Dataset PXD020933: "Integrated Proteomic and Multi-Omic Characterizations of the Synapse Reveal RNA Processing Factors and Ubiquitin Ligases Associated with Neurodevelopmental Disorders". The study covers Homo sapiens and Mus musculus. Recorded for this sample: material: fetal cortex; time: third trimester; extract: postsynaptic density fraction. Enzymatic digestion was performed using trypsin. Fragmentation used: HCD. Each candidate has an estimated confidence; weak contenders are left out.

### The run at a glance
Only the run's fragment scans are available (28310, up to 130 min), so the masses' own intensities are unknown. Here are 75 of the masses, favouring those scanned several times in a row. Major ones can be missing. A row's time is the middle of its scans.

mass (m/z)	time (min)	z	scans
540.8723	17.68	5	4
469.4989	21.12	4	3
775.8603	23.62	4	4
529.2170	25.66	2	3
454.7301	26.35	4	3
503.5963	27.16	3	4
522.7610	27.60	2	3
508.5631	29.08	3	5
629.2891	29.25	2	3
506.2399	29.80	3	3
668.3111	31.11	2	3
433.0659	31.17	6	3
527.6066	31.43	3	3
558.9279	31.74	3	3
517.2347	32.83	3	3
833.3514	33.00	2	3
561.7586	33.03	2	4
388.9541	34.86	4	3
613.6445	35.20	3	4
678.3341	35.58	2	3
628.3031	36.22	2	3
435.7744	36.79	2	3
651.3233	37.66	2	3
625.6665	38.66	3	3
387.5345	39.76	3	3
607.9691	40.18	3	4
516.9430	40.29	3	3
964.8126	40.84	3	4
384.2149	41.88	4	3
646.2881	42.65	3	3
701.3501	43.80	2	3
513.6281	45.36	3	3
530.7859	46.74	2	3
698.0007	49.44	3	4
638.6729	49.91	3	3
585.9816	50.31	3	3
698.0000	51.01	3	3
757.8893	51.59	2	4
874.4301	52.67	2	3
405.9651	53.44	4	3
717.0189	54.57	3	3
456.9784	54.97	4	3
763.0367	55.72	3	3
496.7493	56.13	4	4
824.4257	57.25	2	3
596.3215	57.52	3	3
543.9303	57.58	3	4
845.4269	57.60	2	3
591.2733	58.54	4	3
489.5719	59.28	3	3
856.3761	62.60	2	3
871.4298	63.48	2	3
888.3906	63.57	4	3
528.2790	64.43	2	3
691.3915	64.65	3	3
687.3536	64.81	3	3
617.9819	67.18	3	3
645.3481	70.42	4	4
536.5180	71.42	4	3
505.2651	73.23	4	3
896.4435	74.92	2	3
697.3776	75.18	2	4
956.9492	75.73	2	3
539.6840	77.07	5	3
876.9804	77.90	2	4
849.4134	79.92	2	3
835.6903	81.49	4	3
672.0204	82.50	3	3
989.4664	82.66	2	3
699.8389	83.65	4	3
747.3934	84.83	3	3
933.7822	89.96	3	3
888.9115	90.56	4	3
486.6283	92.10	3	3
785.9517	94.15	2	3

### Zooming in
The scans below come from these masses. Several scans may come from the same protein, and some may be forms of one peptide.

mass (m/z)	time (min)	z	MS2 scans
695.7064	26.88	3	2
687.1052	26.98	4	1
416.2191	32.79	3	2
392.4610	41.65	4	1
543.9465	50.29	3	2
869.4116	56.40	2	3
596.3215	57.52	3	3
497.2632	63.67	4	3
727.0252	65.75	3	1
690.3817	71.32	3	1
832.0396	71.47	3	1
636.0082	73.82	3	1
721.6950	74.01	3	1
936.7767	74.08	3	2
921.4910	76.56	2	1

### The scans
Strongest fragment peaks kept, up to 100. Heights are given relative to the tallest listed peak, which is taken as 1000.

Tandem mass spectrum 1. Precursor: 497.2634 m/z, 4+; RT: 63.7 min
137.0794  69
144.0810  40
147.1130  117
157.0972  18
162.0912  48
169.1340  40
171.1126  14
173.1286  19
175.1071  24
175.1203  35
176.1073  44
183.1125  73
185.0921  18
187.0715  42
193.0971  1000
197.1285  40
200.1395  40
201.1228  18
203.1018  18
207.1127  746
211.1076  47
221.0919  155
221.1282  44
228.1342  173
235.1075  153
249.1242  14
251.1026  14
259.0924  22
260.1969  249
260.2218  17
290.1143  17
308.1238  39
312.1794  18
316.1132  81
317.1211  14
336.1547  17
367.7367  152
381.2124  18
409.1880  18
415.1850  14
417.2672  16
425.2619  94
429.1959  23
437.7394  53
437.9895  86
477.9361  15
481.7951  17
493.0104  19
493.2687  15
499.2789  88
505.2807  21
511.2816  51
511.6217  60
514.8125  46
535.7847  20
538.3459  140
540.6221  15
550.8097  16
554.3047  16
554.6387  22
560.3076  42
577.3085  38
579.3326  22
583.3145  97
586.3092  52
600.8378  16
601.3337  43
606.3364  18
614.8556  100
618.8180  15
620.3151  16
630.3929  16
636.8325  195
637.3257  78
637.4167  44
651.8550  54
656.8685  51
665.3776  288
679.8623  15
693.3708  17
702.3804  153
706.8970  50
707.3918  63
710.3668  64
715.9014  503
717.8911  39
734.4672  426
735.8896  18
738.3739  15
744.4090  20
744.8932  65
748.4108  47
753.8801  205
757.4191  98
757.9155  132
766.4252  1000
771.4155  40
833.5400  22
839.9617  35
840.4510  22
Rank 1: GYSFTTTAEREIVRDIK (99%)
Source protein: Actin, cytoplasmic 2 (ACTG1, P63261) (or a close relative)
Fragment annotation:
y1: 147.1130
int TT-CO: 175.1071
int TT-H2O: 185.0921
a2: 193.0971
int TT: 203.1018
int SF-CO: 207.1127
b2: 221.0919
int FT-CO: 221.1282
int SF: 235.1075
int FT: 249.1242
int YS: 251.1026
y2: 260.1969
b3-H2O: 290.1143
b3: 308.1238
int SFT: 336.1547
precursor-NH3^4: 493.0104
y13^3: 511.2816
y8^2: 514.8125
y14^3: 560.3076
y9^2: 579.3326
y10-NH3^2: 606.3364
y10^2: 614.8556
y5: 630.3929
y11-NH3^2: 656.8685
y11^2: 665.3776
y12-H2O^2: 706.8970
y12-NH3^2: 707.3918
y12^2: 715.9014
y13-H2O^2: 757.4191
y13-NH3^2: 757.9155
y13^2: 766.4252
y14^2: 839.9617

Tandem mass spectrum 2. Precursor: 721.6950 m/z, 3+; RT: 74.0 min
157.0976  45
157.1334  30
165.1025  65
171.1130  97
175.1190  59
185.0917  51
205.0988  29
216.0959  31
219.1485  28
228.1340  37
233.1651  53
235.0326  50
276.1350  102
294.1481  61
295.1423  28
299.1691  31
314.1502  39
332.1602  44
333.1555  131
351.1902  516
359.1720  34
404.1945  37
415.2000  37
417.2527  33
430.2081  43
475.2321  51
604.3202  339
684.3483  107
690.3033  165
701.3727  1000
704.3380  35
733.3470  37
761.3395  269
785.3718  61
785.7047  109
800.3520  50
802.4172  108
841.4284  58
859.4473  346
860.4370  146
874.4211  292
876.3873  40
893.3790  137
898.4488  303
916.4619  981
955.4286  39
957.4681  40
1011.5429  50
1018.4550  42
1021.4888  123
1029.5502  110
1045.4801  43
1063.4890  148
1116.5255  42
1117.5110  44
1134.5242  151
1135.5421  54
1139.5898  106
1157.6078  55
Rank 1: FGQAATMEGIGAIGGTPPAFNR (99%)
Source protein: Non-POU domain-containing octamer-binding protein (NONO, Q15233)
Fragment annotation:
int GI: 171.1130
y1: 175.1190
b2: 205.0988
int GGT: 216.0959
int GIG: 228.1340
y5-NH3^2: 294.1481
int GIGA: 299.1691
b3: 333.1555
y6^2: 351.1902
b4: 404.1945
int PAFN: 430.2081
b5: 475.2321
y5: 604.3202
y6-NH3: 684.3483
y6: 701.3727
y7: 802.4172
y8-H2O: 841.4284
y8: 859.4473
b9: 893.3790
y9-H2O: 898.4488
y9: 916.4619
y10-H2O: 1011.5429
y10: 1029.5502
b11-H2O: 1045.4801
b11: 1063.4890
b12-H2O: 1116.5255
b12: 1134.5242
y12-H2O: 1139.5898
y12: 1157.6078
Apparently also in the isolation window: FRC(cam)PEALFQPC(cam)FLGMESC(cam)GIHETTFNSIMK, charge 5, m/z 722.34; its peaks: b5 690.3033, b6 761.3395, b7 874.4211, b8 1021.4888

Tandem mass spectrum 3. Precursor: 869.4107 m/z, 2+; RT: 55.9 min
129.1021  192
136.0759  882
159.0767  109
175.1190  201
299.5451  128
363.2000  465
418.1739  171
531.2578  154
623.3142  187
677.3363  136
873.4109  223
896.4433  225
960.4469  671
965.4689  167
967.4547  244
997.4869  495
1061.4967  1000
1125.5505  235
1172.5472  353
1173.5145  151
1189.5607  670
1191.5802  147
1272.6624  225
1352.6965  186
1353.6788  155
Rank 1: SAYGGLQTSSYLM(ox)STR (99%)
Source protein: Neurofilament light polypeptide (NEFL, P07196)
Fragment annotation:
imm Y: 136.0759
b2: 159.0767
y1: 175.1190
y3: 363.2000
b5-H2O: 418.1739
y9^2: 531.2578
y5: 623.3142
b7: 677.3363
y7: 873.4109
y8-CH4SO: 896.4433
y8: 960.4469
y9: 1061.4967
y10-CH4SO: 1125.5505
y10-NH3: 1172.5472
y10: 1189.5607

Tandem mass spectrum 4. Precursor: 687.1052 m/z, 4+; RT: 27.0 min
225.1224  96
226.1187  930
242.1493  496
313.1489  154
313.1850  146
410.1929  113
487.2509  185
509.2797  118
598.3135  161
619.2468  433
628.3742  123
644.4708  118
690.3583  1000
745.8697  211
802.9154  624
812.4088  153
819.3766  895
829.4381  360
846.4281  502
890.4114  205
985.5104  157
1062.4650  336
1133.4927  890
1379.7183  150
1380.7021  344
Rank 1: AVKDTLSNPQSPQPSPYNSPKPQHK (90%)
Source protein: E3 ubiquitin-protein ligase NEDD4-like (NEDD4L, Q96PU5)
Fragment annotation:
int PQS: 313.1489
int SPK: 313.1850
y4: 509.2797
y10^2: 598.3135
b6: 628.3742
y12^2: 690.3583
y13-NH3^2: 745.8697
y14^2: 802.9154
b8-NH3: 812.4088
b8: 829.4381
y15^2: 846.4281
y12: 1379.7183

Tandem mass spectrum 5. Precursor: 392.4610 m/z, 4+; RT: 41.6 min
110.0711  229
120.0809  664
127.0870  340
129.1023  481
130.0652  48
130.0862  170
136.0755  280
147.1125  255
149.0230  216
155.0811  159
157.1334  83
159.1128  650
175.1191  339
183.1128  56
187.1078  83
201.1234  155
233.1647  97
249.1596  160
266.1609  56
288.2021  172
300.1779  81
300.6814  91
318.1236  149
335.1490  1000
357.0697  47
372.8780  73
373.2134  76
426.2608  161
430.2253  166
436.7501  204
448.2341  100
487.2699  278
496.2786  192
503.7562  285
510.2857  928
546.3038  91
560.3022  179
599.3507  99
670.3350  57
Rank 1: unassigned

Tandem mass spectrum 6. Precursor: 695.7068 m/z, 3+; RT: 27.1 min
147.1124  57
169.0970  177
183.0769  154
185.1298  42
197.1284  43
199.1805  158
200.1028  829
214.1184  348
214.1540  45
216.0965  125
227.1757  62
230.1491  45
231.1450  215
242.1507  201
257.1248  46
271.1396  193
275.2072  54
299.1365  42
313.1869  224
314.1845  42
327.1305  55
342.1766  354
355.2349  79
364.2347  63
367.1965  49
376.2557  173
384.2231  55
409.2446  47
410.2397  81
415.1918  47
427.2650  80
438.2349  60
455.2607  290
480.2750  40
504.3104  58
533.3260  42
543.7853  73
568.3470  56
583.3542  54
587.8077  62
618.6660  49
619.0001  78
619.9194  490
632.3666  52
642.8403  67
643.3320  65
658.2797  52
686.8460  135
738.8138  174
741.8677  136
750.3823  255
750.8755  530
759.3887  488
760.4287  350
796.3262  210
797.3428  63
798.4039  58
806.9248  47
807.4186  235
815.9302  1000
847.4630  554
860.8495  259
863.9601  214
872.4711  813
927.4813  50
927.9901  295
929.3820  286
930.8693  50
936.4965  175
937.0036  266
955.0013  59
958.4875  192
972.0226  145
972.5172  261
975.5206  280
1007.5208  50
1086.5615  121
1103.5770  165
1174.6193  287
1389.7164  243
Rank 1: AAAQLLQSQAQQSGAQQTKK (99%)
Source protein: Septin-11 (SEPTIN11, Q9NVA2)
Fragment annotation:
y1: 147.1124
int LL-CO: 199.1805
int AQ: 200.1028
b3: 214.1184
int QL-CO: 214.1540
int QS: 216.0965
int LL: 227.1757
int TK: 230.1491
int QL: 242.1507
int QQ: 257.1248
int AAQ: 271.1396
y2: 275.2072
int AQL: 313.1869
a4: 314.1845
b4: 342.1766
int QLL: 355.2349
y3: 376.2557
int AAQL: 384.2231
int QSQA: 415.1918
a5: 427.2650
b5-NH3: 438.2349
b5: 455.2607
y4: 504.3104
y10-NH3^2: 543.7853
b6: 568.3470
y11^2: 587.8077
y5: 632.3666
y12-H2O^2: 642.8403
y12-NH3^2: 643.3320
y13-NH3^2: 686.8460
y14-H2O^2: 750.3823
y14-NH3^2: 750.8755
y14^2: 759.3887
y7: 760.4287
y15-H2O^2: 806.9248
y15-NH3^2: 807.4186
y15^2: 815.9302
y8: 847.4630
y16-NH3^2: 863.9601
y16^2: 872.4711
y17-H2O^2: 927.4813
y17-NH3^2: 927.9901
y17^2: 936.4965
y17^2 iso1: 937.0036
y9-NH3: 958.4875
y18^2: 972.0226
y18^2 iso1: 972.5172
y9: 975.5206
y19^2: 1007.5208
y10-NH3: 1086.5615
y10: 1103.5770
y11: 1174.6193
y13: 1389.7164

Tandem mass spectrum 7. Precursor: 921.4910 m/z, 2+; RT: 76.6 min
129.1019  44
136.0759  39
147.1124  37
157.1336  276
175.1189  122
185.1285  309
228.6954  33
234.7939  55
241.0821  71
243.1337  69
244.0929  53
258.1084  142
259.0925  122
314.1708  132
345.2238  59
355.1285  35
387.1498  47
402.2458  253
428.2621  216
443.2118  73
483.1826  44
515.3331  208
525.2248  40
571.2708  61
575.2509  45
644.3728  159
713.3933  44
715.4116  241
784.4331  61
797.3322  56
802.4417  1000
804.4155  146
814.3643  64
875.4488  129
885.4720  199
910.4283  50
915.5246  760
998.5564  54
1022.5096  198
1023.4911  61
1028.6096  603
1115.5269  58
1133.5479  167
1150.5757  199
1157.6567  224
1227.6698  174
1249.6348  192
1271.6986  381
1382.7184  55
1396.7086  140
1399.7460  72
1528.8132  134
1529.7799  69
Rank 1: ALEEQNELLSAELGGLR (90%)
Source protein: Nestin (NES, P48681)
Fragment annotation:
a2: 157.1336
y1: 175.1189
b2: 185.1285
int EE-H2O: 241.0821
int LE: 243.1337
int NE: 244.0929
int EQ: 258.1084
int EE: 259.0925
b3: 314.1708
y3: 345.2238
int EEQ: 387.1498
y4: 402.2458
b4: 443.2118
y5: 515.3331
b5: 571.2708
y6: 644.3728
y7: 715.4116
y8-H2O: 784.4331
b7-NH3: 797.3322
y8: 802.4417
b7: 814.3643
y9: 915.5246
b9-H2O: 1022.5096
b9-NH3: 1023.4911
y10: 1028.6096
y11: 1157.6567
y12: 1271.6986
y13-NH3: 1382.7184
y13: 1399.7460
y14: 1528.8132
Apparently also in the isolation window: STGEAFVQFASQEIAEK, charge 2, m/z 921.45; its peaks: y1 147.1124, y8 875.4488, y10 1150.5757, y11 1249.6348, y12 1396.7086

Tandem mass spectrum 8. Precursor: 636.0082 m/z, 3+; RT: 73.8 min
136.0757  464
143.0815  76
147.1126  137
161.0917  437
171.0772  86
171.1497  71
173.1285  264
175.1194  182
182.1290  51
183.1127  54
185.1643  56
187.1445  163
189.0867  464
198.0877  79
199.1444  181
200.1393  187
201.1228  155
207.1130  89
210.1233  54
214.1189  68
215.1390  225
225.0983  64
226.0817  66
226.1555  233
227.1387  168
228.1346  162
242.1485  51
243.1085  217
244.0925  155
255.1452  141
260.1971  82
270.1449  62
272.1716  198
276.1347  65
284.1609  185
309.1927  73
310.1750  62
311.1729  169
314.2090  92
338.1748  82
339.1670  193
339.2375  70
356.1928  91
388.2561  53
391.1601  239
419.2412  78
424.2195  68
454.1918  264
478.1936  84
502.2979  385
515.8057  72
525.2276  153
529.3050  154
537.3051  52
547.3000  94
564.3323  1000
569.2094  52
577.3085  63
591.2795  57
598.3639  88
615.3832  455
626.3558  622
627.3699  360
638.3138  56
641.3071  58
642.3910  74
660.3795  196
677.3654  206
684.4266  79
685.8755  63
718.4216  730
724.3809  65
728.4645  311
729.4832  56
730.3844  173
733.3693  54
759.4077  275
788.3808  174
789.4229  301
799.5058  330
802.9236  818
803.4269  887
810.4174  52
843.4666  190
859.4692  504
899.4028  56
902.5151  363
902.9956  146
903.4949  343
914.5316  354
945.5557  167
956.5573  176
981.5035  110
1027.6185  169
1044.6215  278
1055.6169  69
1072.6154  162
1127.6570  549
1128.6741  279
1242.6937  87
Rank 1: TSLSFQDPKLELQFPR (99%)
Source protein: Nestin (NES, P48681)
Fragment annotation:
a2: 161.0917
b2-H2O: 171.0772
y1: 175.1194
b2: 189.0867
y3^2: 210.1233
y2-NH3: 255.1452
y2: 272.1716
b3-H2O: 284.1609
int PKL: 339.2375
int FQD: 391.1601
y3: 419.2412
int SFQD: 478.1936
y8^2: 515.8057
y4: 547.3000
y9^2: 564.3323
y5: 660.3795
y11-NH3^2: 677.3654
y11^2: 685.8755
y12^2: 759.4077
y6: 789.4229
y13^2: 802.9236
y13^2 iso1: 803.4269
y14^2: 859.4692
y7: 902.5151
y15^2: 902.9956
y9: 1127.6570
y10: 1242.6937
Apparently also in the isolation window: QNLDALLNQLK, charge 2, m/z 635.36; its peaks: y1 147.1126, b2 243.1085, y2 260.1971, b3 356.1928, y3 388.2561, y4 502.2979, y5 615.3832, y6 728.4645, y7 799.5058, y8 914.5316, y9 1027.6185

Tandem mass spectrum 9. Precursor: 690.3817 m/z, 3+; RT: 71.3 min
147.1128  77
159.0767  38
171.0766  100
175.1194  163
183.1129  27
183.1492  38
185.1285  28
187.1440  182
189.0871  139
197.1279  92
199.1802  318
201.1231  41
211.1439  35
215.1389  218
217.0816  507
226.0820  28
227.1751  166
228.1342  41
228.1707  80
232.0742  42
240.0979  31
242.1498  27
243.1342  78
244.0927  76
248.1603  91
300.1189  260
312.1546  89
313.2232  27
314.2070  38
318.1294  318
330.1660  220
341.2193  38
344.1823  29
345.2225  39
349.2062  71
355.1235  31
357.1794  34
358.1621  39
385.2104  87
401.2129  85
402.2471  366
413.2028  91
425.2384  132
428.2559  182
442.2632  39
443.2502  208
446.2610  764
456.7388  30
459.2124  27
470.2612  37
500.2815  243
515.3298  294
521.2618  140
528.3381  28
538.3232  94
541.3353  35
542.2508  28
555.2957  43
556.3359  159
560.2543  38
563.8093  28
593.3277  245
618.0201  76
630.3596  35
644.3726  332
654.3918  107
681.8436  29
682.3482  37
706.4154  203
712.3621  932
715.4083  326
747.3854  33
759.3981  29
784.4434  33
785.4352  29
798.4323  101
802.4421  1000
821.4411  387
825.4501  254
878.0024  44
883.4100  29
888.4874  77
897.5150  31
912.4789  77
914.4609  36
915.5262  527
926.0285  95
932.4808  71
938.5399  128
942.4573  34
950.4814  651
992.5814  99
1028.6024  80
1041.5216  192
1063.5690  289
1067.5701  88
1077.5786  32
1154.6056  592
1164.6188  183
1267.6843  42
Against scan 7, this peptide measures about 227.16 Da heavier. Shared peaks include that scan's y3, y4, y5, y6, y7, y8, y9 and y10. Moved by the same mass: that scan's b3 to 541.3353 (b5 here), b5 to 798.4323 (b7 here), b7 to 1041.5216 (b9 here).
Rank 1: VKALEEQNELLSAELGGLR (99%)
Source protein: Nestin (NES, P48681)
Fragment annotation:
y1: 175.1194
b2-NH3: 211.1439
int LGG: 228.1342
b2: 228.1707
int KAL: 313.2232
int LLS: 314.2070
int LGGL: 341.2193
y3: 345.2225
y7-H2O^2: 349.2062
int NEL: 357.1794
y4: 402.2471
int KALE: 442.2632
int ELLS: 443.2502
b8^2: 456.7388
int NELL: 470.2612
y5: 515.3298
b9^2: 521.2618
b5: 541.3353
y6: 644.3726
y7: 715.4083
b7: 798.4323
y8: 802.4421
b15-H2O^2: 825.4501
y9-H2O: 897.5150
b8: 912.4789
y9: 915.5262
y10: 1028.6024
b9: 1041.5216
b10: 1154.6056
b11: 1267.6843
Apparently also in the isolation window: TDTLEDLFPTTK, charge 2, m/z 690.85; its peaks: y1 147.1128, b2 217.0816, y2 248.1603, b3 318.1294, y4 446.2610, b5 560.2543, y5 593.3277, y6 706.4154, y7 821.4411, y8 950.4814, y9 1063.5690, y10 1164.6188

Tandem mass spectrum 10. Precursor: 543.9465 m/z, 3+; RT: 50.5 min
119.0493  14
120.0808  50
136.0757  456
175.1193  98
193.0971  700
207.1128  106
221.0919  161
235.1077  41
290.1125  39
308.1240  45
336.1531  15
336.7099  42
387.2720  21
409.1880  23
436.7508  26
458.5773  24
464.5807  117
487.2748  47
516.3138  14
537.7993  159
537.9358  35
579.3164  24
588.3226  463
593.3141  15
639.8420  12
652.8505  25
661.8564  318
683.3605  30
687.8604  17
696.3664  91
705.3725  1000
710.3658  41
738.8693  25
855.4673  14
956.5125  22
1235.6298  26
Against scan 1, this peptide measures about 356.21 Da lighter. The peaks in common include scan 1's b2 and b3. Moved by the same mass, divided by the ion's charge: scan 1's y8^2 to 336.7099 (y5^2 here), y10^2 to 436.7508 (y7^2 here), y11^2 to 487.2748 (y8^2 here), y12^2 to 537.7993 (y9^2 here), y13^2 to 588.3226 (y10^2 here).
Rank 1: GYSFTTTAEREIVR (99%)
Source protein: Actin, cytoplasmic 2 (ACTG1, P63261) (or a close relative)
Fragment annotation:
imm F: 120.0808
imm Y: 136.0757
y1: 175.1193
a2: 193.0971
int SF-CO: 207.1128
b2: 221.0919
int SF: 235.1077
b3-H2O: 290.1125
b3: 308.1240
int SFT: 336.1531
y5^2: 336.7099
y3: 387.2720
y7^2: 436.7508
y8^2: 487.2748
y4: 516.3138
y9^2: 537.7993
y10-H2O^2: 579.3164
y10^2: 588.3226
y11-H2O^2: 652.8505
y11^2: 661.8564
y12-H2O^2: 696.3664
y12^2: 705.3725
y7-NH3: 855.4673
y8-NH3: 956.5125

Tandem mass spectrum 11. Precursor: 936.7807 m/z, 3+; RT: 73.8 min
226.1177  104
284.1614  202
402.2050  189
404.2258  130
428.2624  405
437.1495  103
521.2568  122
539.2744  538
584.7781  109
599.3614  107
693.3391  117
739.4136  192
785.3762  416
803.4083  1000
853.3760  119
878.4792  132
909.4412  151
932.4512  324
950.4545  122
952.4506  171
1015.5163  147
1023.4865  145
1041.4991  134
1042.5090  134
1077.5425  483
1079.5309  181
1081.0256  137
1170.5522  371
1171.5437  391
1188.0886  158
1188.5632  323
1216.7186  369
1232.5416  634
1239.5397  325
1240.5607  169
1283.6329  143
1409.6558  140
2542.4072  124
Rank 1: STLMDTLFN(deam)TKFESDPATHNEPGVR (45%) / STLMDTLFNTKFESDPATHNEPGVR picked at isotope +1 (15%) / something unlisted (40%)
Deamidation and a 13C precursor both add about 1 Da.
Source protein: Septin-11 (SEPTIN11, Q9NVA2), if the peptide is right
Fragment annotation for the first candidate:
b3-H2O: 284.1614
y4: 428.2624
y10^2: 539.2744
b8: 909.4412
b17^2: 950.4545
y10: 1077.5425
y21^2: 1188.5632
b22^2: 1239.5397

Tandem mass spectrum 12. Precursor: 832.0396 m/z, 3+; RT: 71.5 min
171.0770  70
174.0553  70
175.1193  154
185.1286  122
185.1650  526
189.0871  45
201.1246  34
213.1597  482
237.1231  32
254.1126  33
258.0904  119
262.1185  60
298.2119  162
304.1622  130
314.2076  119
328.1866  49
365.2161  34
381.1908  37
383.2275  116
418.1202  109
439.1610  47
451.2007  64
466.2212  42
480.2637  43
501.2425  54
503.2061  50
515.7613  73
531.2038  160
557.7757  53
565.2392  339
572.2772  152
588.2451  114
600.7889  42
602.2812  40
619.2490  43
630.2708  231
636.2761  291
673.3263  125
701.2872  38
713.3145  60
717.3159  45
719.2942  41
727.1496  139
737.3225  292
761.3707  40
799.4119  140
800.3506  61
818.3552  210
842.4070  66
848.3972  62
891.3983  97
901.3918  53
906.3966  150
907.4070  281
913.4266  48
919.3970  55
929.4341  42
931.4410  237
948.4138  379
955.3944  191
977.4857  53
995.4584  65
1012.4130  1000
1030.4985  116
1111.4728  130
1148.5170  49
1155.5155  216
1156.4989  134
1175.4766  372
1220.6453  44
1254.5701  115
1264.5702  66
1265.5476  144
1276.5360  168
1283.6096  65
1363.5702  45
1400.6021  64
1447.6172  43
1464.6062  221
Rank 1: LVTSPC(cam)C(cam)IVTSTYGW(diox)TANM(ox)ER (90%)
Source protein: Heat shock protein HSP 90-alpha (HSP90AA1, P07900)
Fragment annotation:
int TS-H2O: 171.0770
y1: 175.1193
a2: 185.1650
int TS: 189.0871
int VT: 201.1246
b2: 213.1597
int PC(cam): 258.0904
y2: 304.1622
b3: 314.2076
b4-H2O: 383.2275
int PC(cam)C(cam): 418.1202
int YGW(diox): 439.1610
y3: 451.2007
y4-CH4SO: 501.2425
int PC(cam)C(cam)I: 531.2038
y4: 565.2392
y5-CH4SO: 572.2772
y9^2: 588.2451
y5-NH3: 619.2490
int PC(cam)C(cam)IV: 630.2708
y5: 636.2761
y6-CH4SO: 673.3263
y6: 737.3225
b7-H2O: 800.3506
b7: 818.3552
y7-CH4SO: 891.3983
b8-H2O: 913.4266
b8: 931.4410
y8-CH4SO: 948.4138
y7: 955.3944
y8: 1012.4130
b9: 1030.4985
y9: 1175.4766
y10: 1276.5360
y11: 1363.5702
y12-CH4SO: 1400.6021
y12: 1464.6062

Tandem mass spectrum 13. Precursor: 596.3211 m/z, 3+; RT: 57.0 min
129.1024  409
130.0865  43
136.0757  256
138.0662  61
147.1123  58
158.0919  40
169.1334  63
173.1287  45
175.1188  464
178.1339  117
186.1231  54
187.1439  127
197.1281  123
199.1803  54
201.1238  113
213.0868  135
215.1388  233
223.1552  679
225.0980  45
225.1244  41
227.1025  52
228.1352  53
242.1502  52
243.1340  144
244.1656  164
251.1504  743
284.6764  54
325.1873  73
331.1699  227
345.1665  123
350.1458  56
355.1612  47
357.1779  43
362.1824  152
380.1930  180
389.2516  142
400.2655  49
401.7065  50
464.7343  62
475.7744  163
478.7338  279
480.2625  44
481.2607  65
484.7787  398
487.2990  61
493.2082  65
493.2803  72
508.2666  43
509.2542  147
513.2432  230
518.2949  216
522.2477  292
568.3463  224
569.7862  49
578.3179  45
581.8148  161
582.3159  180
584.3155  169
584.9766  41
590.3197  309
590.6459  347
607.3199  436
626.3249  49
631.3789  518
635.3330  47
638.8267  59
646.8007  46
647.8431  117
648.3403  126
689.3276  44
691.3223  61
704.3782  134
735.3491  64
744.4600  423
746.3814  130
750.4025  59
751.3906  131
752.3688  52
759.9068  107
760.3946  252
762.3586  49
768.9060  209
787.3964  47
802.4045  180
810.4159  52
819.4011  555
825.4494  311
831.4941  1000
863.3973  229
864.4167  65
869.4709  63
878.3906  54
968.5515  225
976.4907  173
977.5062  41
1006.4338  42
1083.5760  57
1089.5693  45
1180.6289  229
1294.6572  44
Rank 1: HLEINPDHSIIETLR (99%)
Source protein: Heat shock protein HSP 90-alpha (HSP90AA1, P07900)
Fragment annotation:
y1-NH3: 158.0919
int SI-CO: 173.1287
y1: 175.1188
y3-H2O^2: 186.1231
int TL-CO: 187.1439
int TL-H2O: 197.1281
int SI: 201.1238
int PD: 213.0868
int TL: 215.1388
a2: 223.1552
int HS: 225.0980
int LE-H2O: 225.1244
int IN: 228.1352
int LE: 243.1340
b2: 251.1504
int INP: 325.1873
int PDH: 350.1458
int EIN: 357.1779
b3-H2O: 362.1824
b3: 380.1930
y3: 389.2516
y8-H2O^2: 475.7744
b8^2: 478.7338
y8^2: 484.7787
b4: 493.2803
b9-H2O^2: 513.2432
y4: 518.2949
b9^2: 522.2477
b10-H2O^2: 569.7862
y10-H2O^2: 581.8148
y10-H2O^2 iso1: 582.3159
precursor-H2O^3: 590.3197
precursor-NH3^3: 590.6459
b5: 607.3199
b11-H2O^2: 626.3249
y5: 631.3789
b11^2: 635.3330
y11^2: 647.8431
y11^2 iso1: 648.3403
b6: 704.3782
y6: 744.4600
y13-H2O^2: 759.9068
y13-NH3^2: 760.3946
y13^2: 768.9060
b7: 819.4011
y14^2: 825.4494
y7: 831.4941
y8: 968.5515
y9: 1083.5760
y10: 1180.6289

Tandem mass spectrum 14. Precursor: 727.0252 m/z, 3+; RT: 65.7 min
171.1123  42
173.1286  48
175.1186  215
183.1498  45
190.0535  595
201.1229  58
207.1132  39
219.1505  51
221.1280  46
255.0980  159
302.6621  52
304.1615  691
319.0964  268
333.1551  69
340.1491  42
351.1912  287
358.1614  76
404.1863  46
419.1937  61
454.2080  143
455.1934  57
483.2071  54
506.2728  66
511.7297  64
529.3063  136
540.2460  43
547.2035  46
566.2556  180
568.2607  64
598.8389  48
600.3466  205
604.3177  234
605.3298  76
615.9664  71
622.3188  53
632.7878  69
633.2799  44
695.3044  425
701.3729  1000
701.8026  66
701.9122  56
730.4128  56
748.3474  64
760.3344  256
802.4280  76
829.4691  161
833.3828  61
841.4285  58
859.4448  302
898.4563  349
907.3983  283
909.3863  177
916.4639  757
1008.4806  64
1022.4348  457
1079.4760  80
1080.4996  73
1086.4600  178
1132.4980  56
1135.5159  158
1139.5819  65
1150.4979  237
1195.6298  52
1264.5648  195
Compared with scan 2, the neutral mass is about 15.99 Da heavier. Recurring here: scan 2's b4, y1, y5, y6, y6^2, y7, y8 and y9. Moved by the same mass: that scan's b9 to 909.3863, b11 to 1079.4760, b12 to 1150.4979.
Rank 1: FGQAATM(ox)EGIGAIGGTPPAFNR (99%)
Source protein: Non-POU domain-containing octamer-binding protein (NONO, Q15233)
Fragment annotation:
int GI: 171.1123
y1: 175.1186
y5^2: 302.6621
b3: 333.1551
y6^2: 351.1912
b4: 404.1863
y10-H2O^2: 506.2728
y5: 604.3177
y6: 701.3729
y7: 802.4280
y8-H2O: 841.4285
y8: 859.4448
y9-H2O: 898.4563
b9: 909.3863
y9: 916.4639
b11: 1079.4760
b12-H2O: 1132.4980
y12-H2O: 1139.5819
b12: 1150.4979

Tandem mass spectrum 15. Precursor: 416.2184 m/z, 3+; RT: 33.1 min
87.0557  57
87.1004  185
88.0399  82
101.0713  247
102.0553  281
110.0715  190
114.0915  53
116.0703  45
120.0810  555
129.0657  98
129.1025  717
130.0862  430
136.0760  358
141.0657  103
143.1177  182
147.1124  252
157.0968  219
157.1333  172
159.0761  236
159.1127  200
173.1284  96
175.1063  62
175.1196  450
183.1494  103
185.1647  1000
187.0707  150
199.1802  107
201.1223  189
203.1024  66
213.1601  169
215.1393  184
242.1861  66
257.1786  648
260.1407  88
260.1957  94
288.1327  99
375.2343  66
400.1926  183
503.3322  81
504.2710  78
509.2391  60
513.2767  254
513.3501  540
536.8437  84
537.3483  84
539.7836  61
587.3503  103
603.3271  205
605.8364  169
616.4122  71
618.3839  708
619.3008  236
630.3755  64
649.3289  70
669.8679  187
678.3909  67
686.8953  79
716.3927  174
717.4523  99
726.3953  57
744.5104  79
Rank 1: TTTWEDPRLK (60%) / something unlisted (40%)
Source protein: E3 ubiquitin-protein ligase NEDD4-like (NEDD4L, Q96PU5) (or a close relative), if the peptide is right
Fragment annotation:
imm D: 88.0399
imm E: 102.0553
y1-H2O: 129.1025
y1-NH3: 130.0862
y1: 147.1124
a2: 175.1063
b2: 203.1024
y2-H2O: 242.1861
y4^2: 257.1786
y2: 260.1957
y4: 513.3501

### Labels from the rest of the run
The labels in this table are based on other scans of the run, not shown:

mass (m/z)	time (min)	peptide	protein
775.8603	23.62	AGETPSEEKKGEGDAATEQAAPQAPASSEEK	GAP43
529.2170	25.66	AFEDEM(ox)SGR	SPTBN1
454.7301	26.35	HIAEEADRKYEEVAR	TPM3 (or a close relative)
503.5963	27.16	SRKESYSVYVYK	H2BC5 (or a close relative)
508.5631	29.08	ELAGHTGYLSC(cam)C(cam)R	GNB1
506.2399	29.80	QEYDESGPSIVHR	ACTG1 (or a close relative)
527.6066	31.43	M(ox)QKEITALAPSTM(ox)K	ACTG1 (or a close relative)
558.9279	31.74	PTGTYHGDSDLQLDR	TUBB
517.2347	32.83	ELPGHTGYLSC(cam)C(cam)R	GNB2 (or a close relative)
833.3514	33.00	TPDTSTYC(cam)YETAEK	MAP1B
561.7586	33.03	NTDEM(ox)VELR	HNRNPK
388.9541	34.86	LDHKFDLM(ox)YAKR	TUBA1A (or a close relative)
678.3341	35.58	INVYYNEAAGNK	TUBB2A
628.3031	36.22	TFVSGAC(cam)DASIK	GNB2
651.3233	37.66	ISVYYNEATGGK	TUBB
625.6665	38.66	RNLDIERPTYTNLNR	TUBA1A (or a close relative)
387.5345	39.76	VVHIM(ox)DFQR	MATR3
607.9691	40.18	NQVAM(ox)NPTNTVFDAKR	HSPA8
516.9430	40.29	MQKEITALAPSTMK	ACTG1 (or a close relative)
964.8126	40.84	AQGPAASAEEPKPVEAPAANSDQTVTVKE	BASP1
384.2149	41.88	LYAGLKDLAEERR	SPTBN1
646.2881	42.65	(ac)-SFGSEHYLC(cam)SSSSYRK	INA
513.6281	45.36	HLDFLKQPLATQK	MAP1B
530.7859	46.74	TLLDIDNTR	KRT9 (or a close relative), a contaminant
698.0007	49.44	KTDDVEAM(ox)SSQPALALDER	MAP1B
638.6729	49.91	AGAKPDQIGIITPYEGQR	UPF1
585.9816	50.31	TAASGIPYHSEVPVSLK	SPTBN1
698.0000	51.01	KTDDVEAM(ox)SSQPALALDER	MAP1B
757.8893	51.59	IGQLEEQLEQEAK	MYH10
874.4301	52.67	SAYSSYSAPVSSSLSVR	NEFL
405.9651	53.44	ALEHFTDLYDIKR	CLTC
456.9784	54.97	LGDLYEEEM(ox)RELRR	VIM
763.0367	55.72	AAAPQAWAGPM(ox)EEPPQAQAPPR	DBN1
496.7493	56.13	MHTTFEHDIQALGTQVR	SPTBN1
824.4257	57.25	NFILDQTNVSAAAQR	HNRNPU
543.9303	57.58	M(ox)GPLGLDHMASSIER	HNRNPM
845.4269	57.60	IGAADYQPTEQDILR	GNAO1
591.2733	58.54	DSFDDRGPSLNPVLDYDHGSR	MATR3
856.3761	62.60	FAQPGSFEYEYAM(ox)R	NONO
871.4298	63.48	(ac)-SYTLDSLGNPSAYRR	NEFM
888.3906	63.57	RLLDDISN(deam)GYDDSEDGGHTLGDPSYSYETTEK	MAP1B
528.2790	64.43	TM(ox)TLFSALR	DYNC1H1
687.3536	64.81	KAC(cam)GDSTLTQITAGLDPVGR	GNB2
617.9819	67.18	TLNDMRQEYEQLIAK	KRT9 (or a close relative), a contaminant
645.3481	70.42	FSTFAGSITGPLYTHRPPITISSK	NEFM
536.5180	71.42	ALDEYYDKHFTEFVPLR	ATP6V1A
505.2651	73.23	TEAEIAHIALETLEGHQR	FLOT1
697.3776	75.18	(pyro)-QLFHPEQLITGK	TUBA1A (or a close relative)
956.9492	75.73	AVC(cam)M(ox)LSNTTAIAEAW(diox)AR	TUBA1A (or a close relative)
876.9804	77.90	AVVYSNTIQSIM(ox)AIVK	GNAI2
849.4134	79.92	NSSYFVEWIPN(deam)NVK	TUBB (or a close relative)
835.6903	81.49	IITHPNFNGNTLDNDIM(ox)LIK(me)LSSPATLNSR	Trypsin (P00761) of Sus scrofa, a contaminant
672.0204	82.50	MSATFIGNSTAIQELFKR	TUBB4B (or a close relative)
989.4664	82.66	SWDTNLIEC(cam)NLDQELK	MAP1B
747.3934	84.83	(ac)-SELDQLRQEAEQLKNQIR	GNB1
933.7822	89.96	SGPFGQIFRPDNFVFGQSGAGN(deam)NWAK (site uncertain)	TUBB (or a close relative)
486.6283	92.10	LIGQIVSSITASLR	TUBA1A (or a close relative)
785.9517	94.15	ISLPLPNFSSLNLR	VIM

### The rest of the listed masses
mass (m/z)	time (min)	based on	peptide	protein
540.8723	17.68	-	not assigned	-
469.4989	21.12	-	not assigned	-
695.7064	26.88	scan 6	AAAQLLQSQAQQSGAQQTKK	SEPTIN11
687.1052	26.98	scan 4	AVKDTLSNPQSPQPSPYNSPKPQHK	NEDD4L
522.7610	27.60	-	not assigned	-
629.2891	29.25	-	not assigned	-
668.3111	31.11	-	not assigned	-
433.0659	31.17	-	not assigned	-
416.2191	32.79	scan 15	TTTWEDPRLK (uncertain)	NEDD4L (or a close relative), if the peptide is right
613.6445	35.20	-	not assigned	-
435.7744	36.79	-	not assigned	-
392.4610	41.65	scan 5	not assigned	-
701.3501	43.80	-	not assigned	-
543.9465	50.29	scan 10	GYSFTTTAEREIVR	ACTG1 (or a close relative)
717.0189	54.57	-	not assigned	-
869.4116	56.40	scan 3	SAYGGLQTSSYLM(ox)STR	NEFL
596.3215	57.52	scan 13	HLEINPDHSIIETLR	HSP90AA1
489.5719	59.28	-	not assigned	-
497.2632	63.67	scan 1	GYSFTTTAEREIVRDIK	ACTG1 (or a close relative)
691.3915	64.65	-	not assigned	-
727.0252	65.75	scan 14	FGQAATM(ox)EGIGAIGGTPPAFNR	NONO
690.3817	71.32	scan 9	VKALEEQNELLSAELGGLR	NES
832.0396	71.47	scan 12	LVTSPC(cam)C(cam)IVTSTYGW(diox)TANM(ox)ER	HSP90AA1
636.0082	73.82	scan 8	TSLSFQDPKLELQFPR	NES
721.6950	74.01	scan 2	FGQAATMEGIGAIGGTPPAFNR	NONO
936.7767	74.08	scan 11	STLMDTLFN(deam)TKFESDPATHNEPGVR (only a guess)	SEPTIN11, if the peptide is right
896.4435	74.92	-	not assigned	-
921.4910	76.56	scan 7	ALEEQNELLSAELGGLR	NES
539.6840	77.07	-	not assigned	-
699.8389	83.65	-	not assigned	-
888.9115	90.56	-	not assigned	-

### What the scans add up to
- Scans 1 and 10: 2 peptides of Actin, cytoplasmic 2 (ACTG1, P63261). These scans cover residues 197-213 of its 375 residues. Each could also come from a close relative.
- Scans 7, 8 and 9: 3 peptides of Nestin (NES, P48681). These scans cover residues 26-44 and 322-337 of its 1621 residues.
- Scans 12 and 13: 2 peptides of Heat shock protein HSP 90-alpha (HSP90AA1, P07900). These scans cover residues 592-612 and 633-647 of its 732 residues.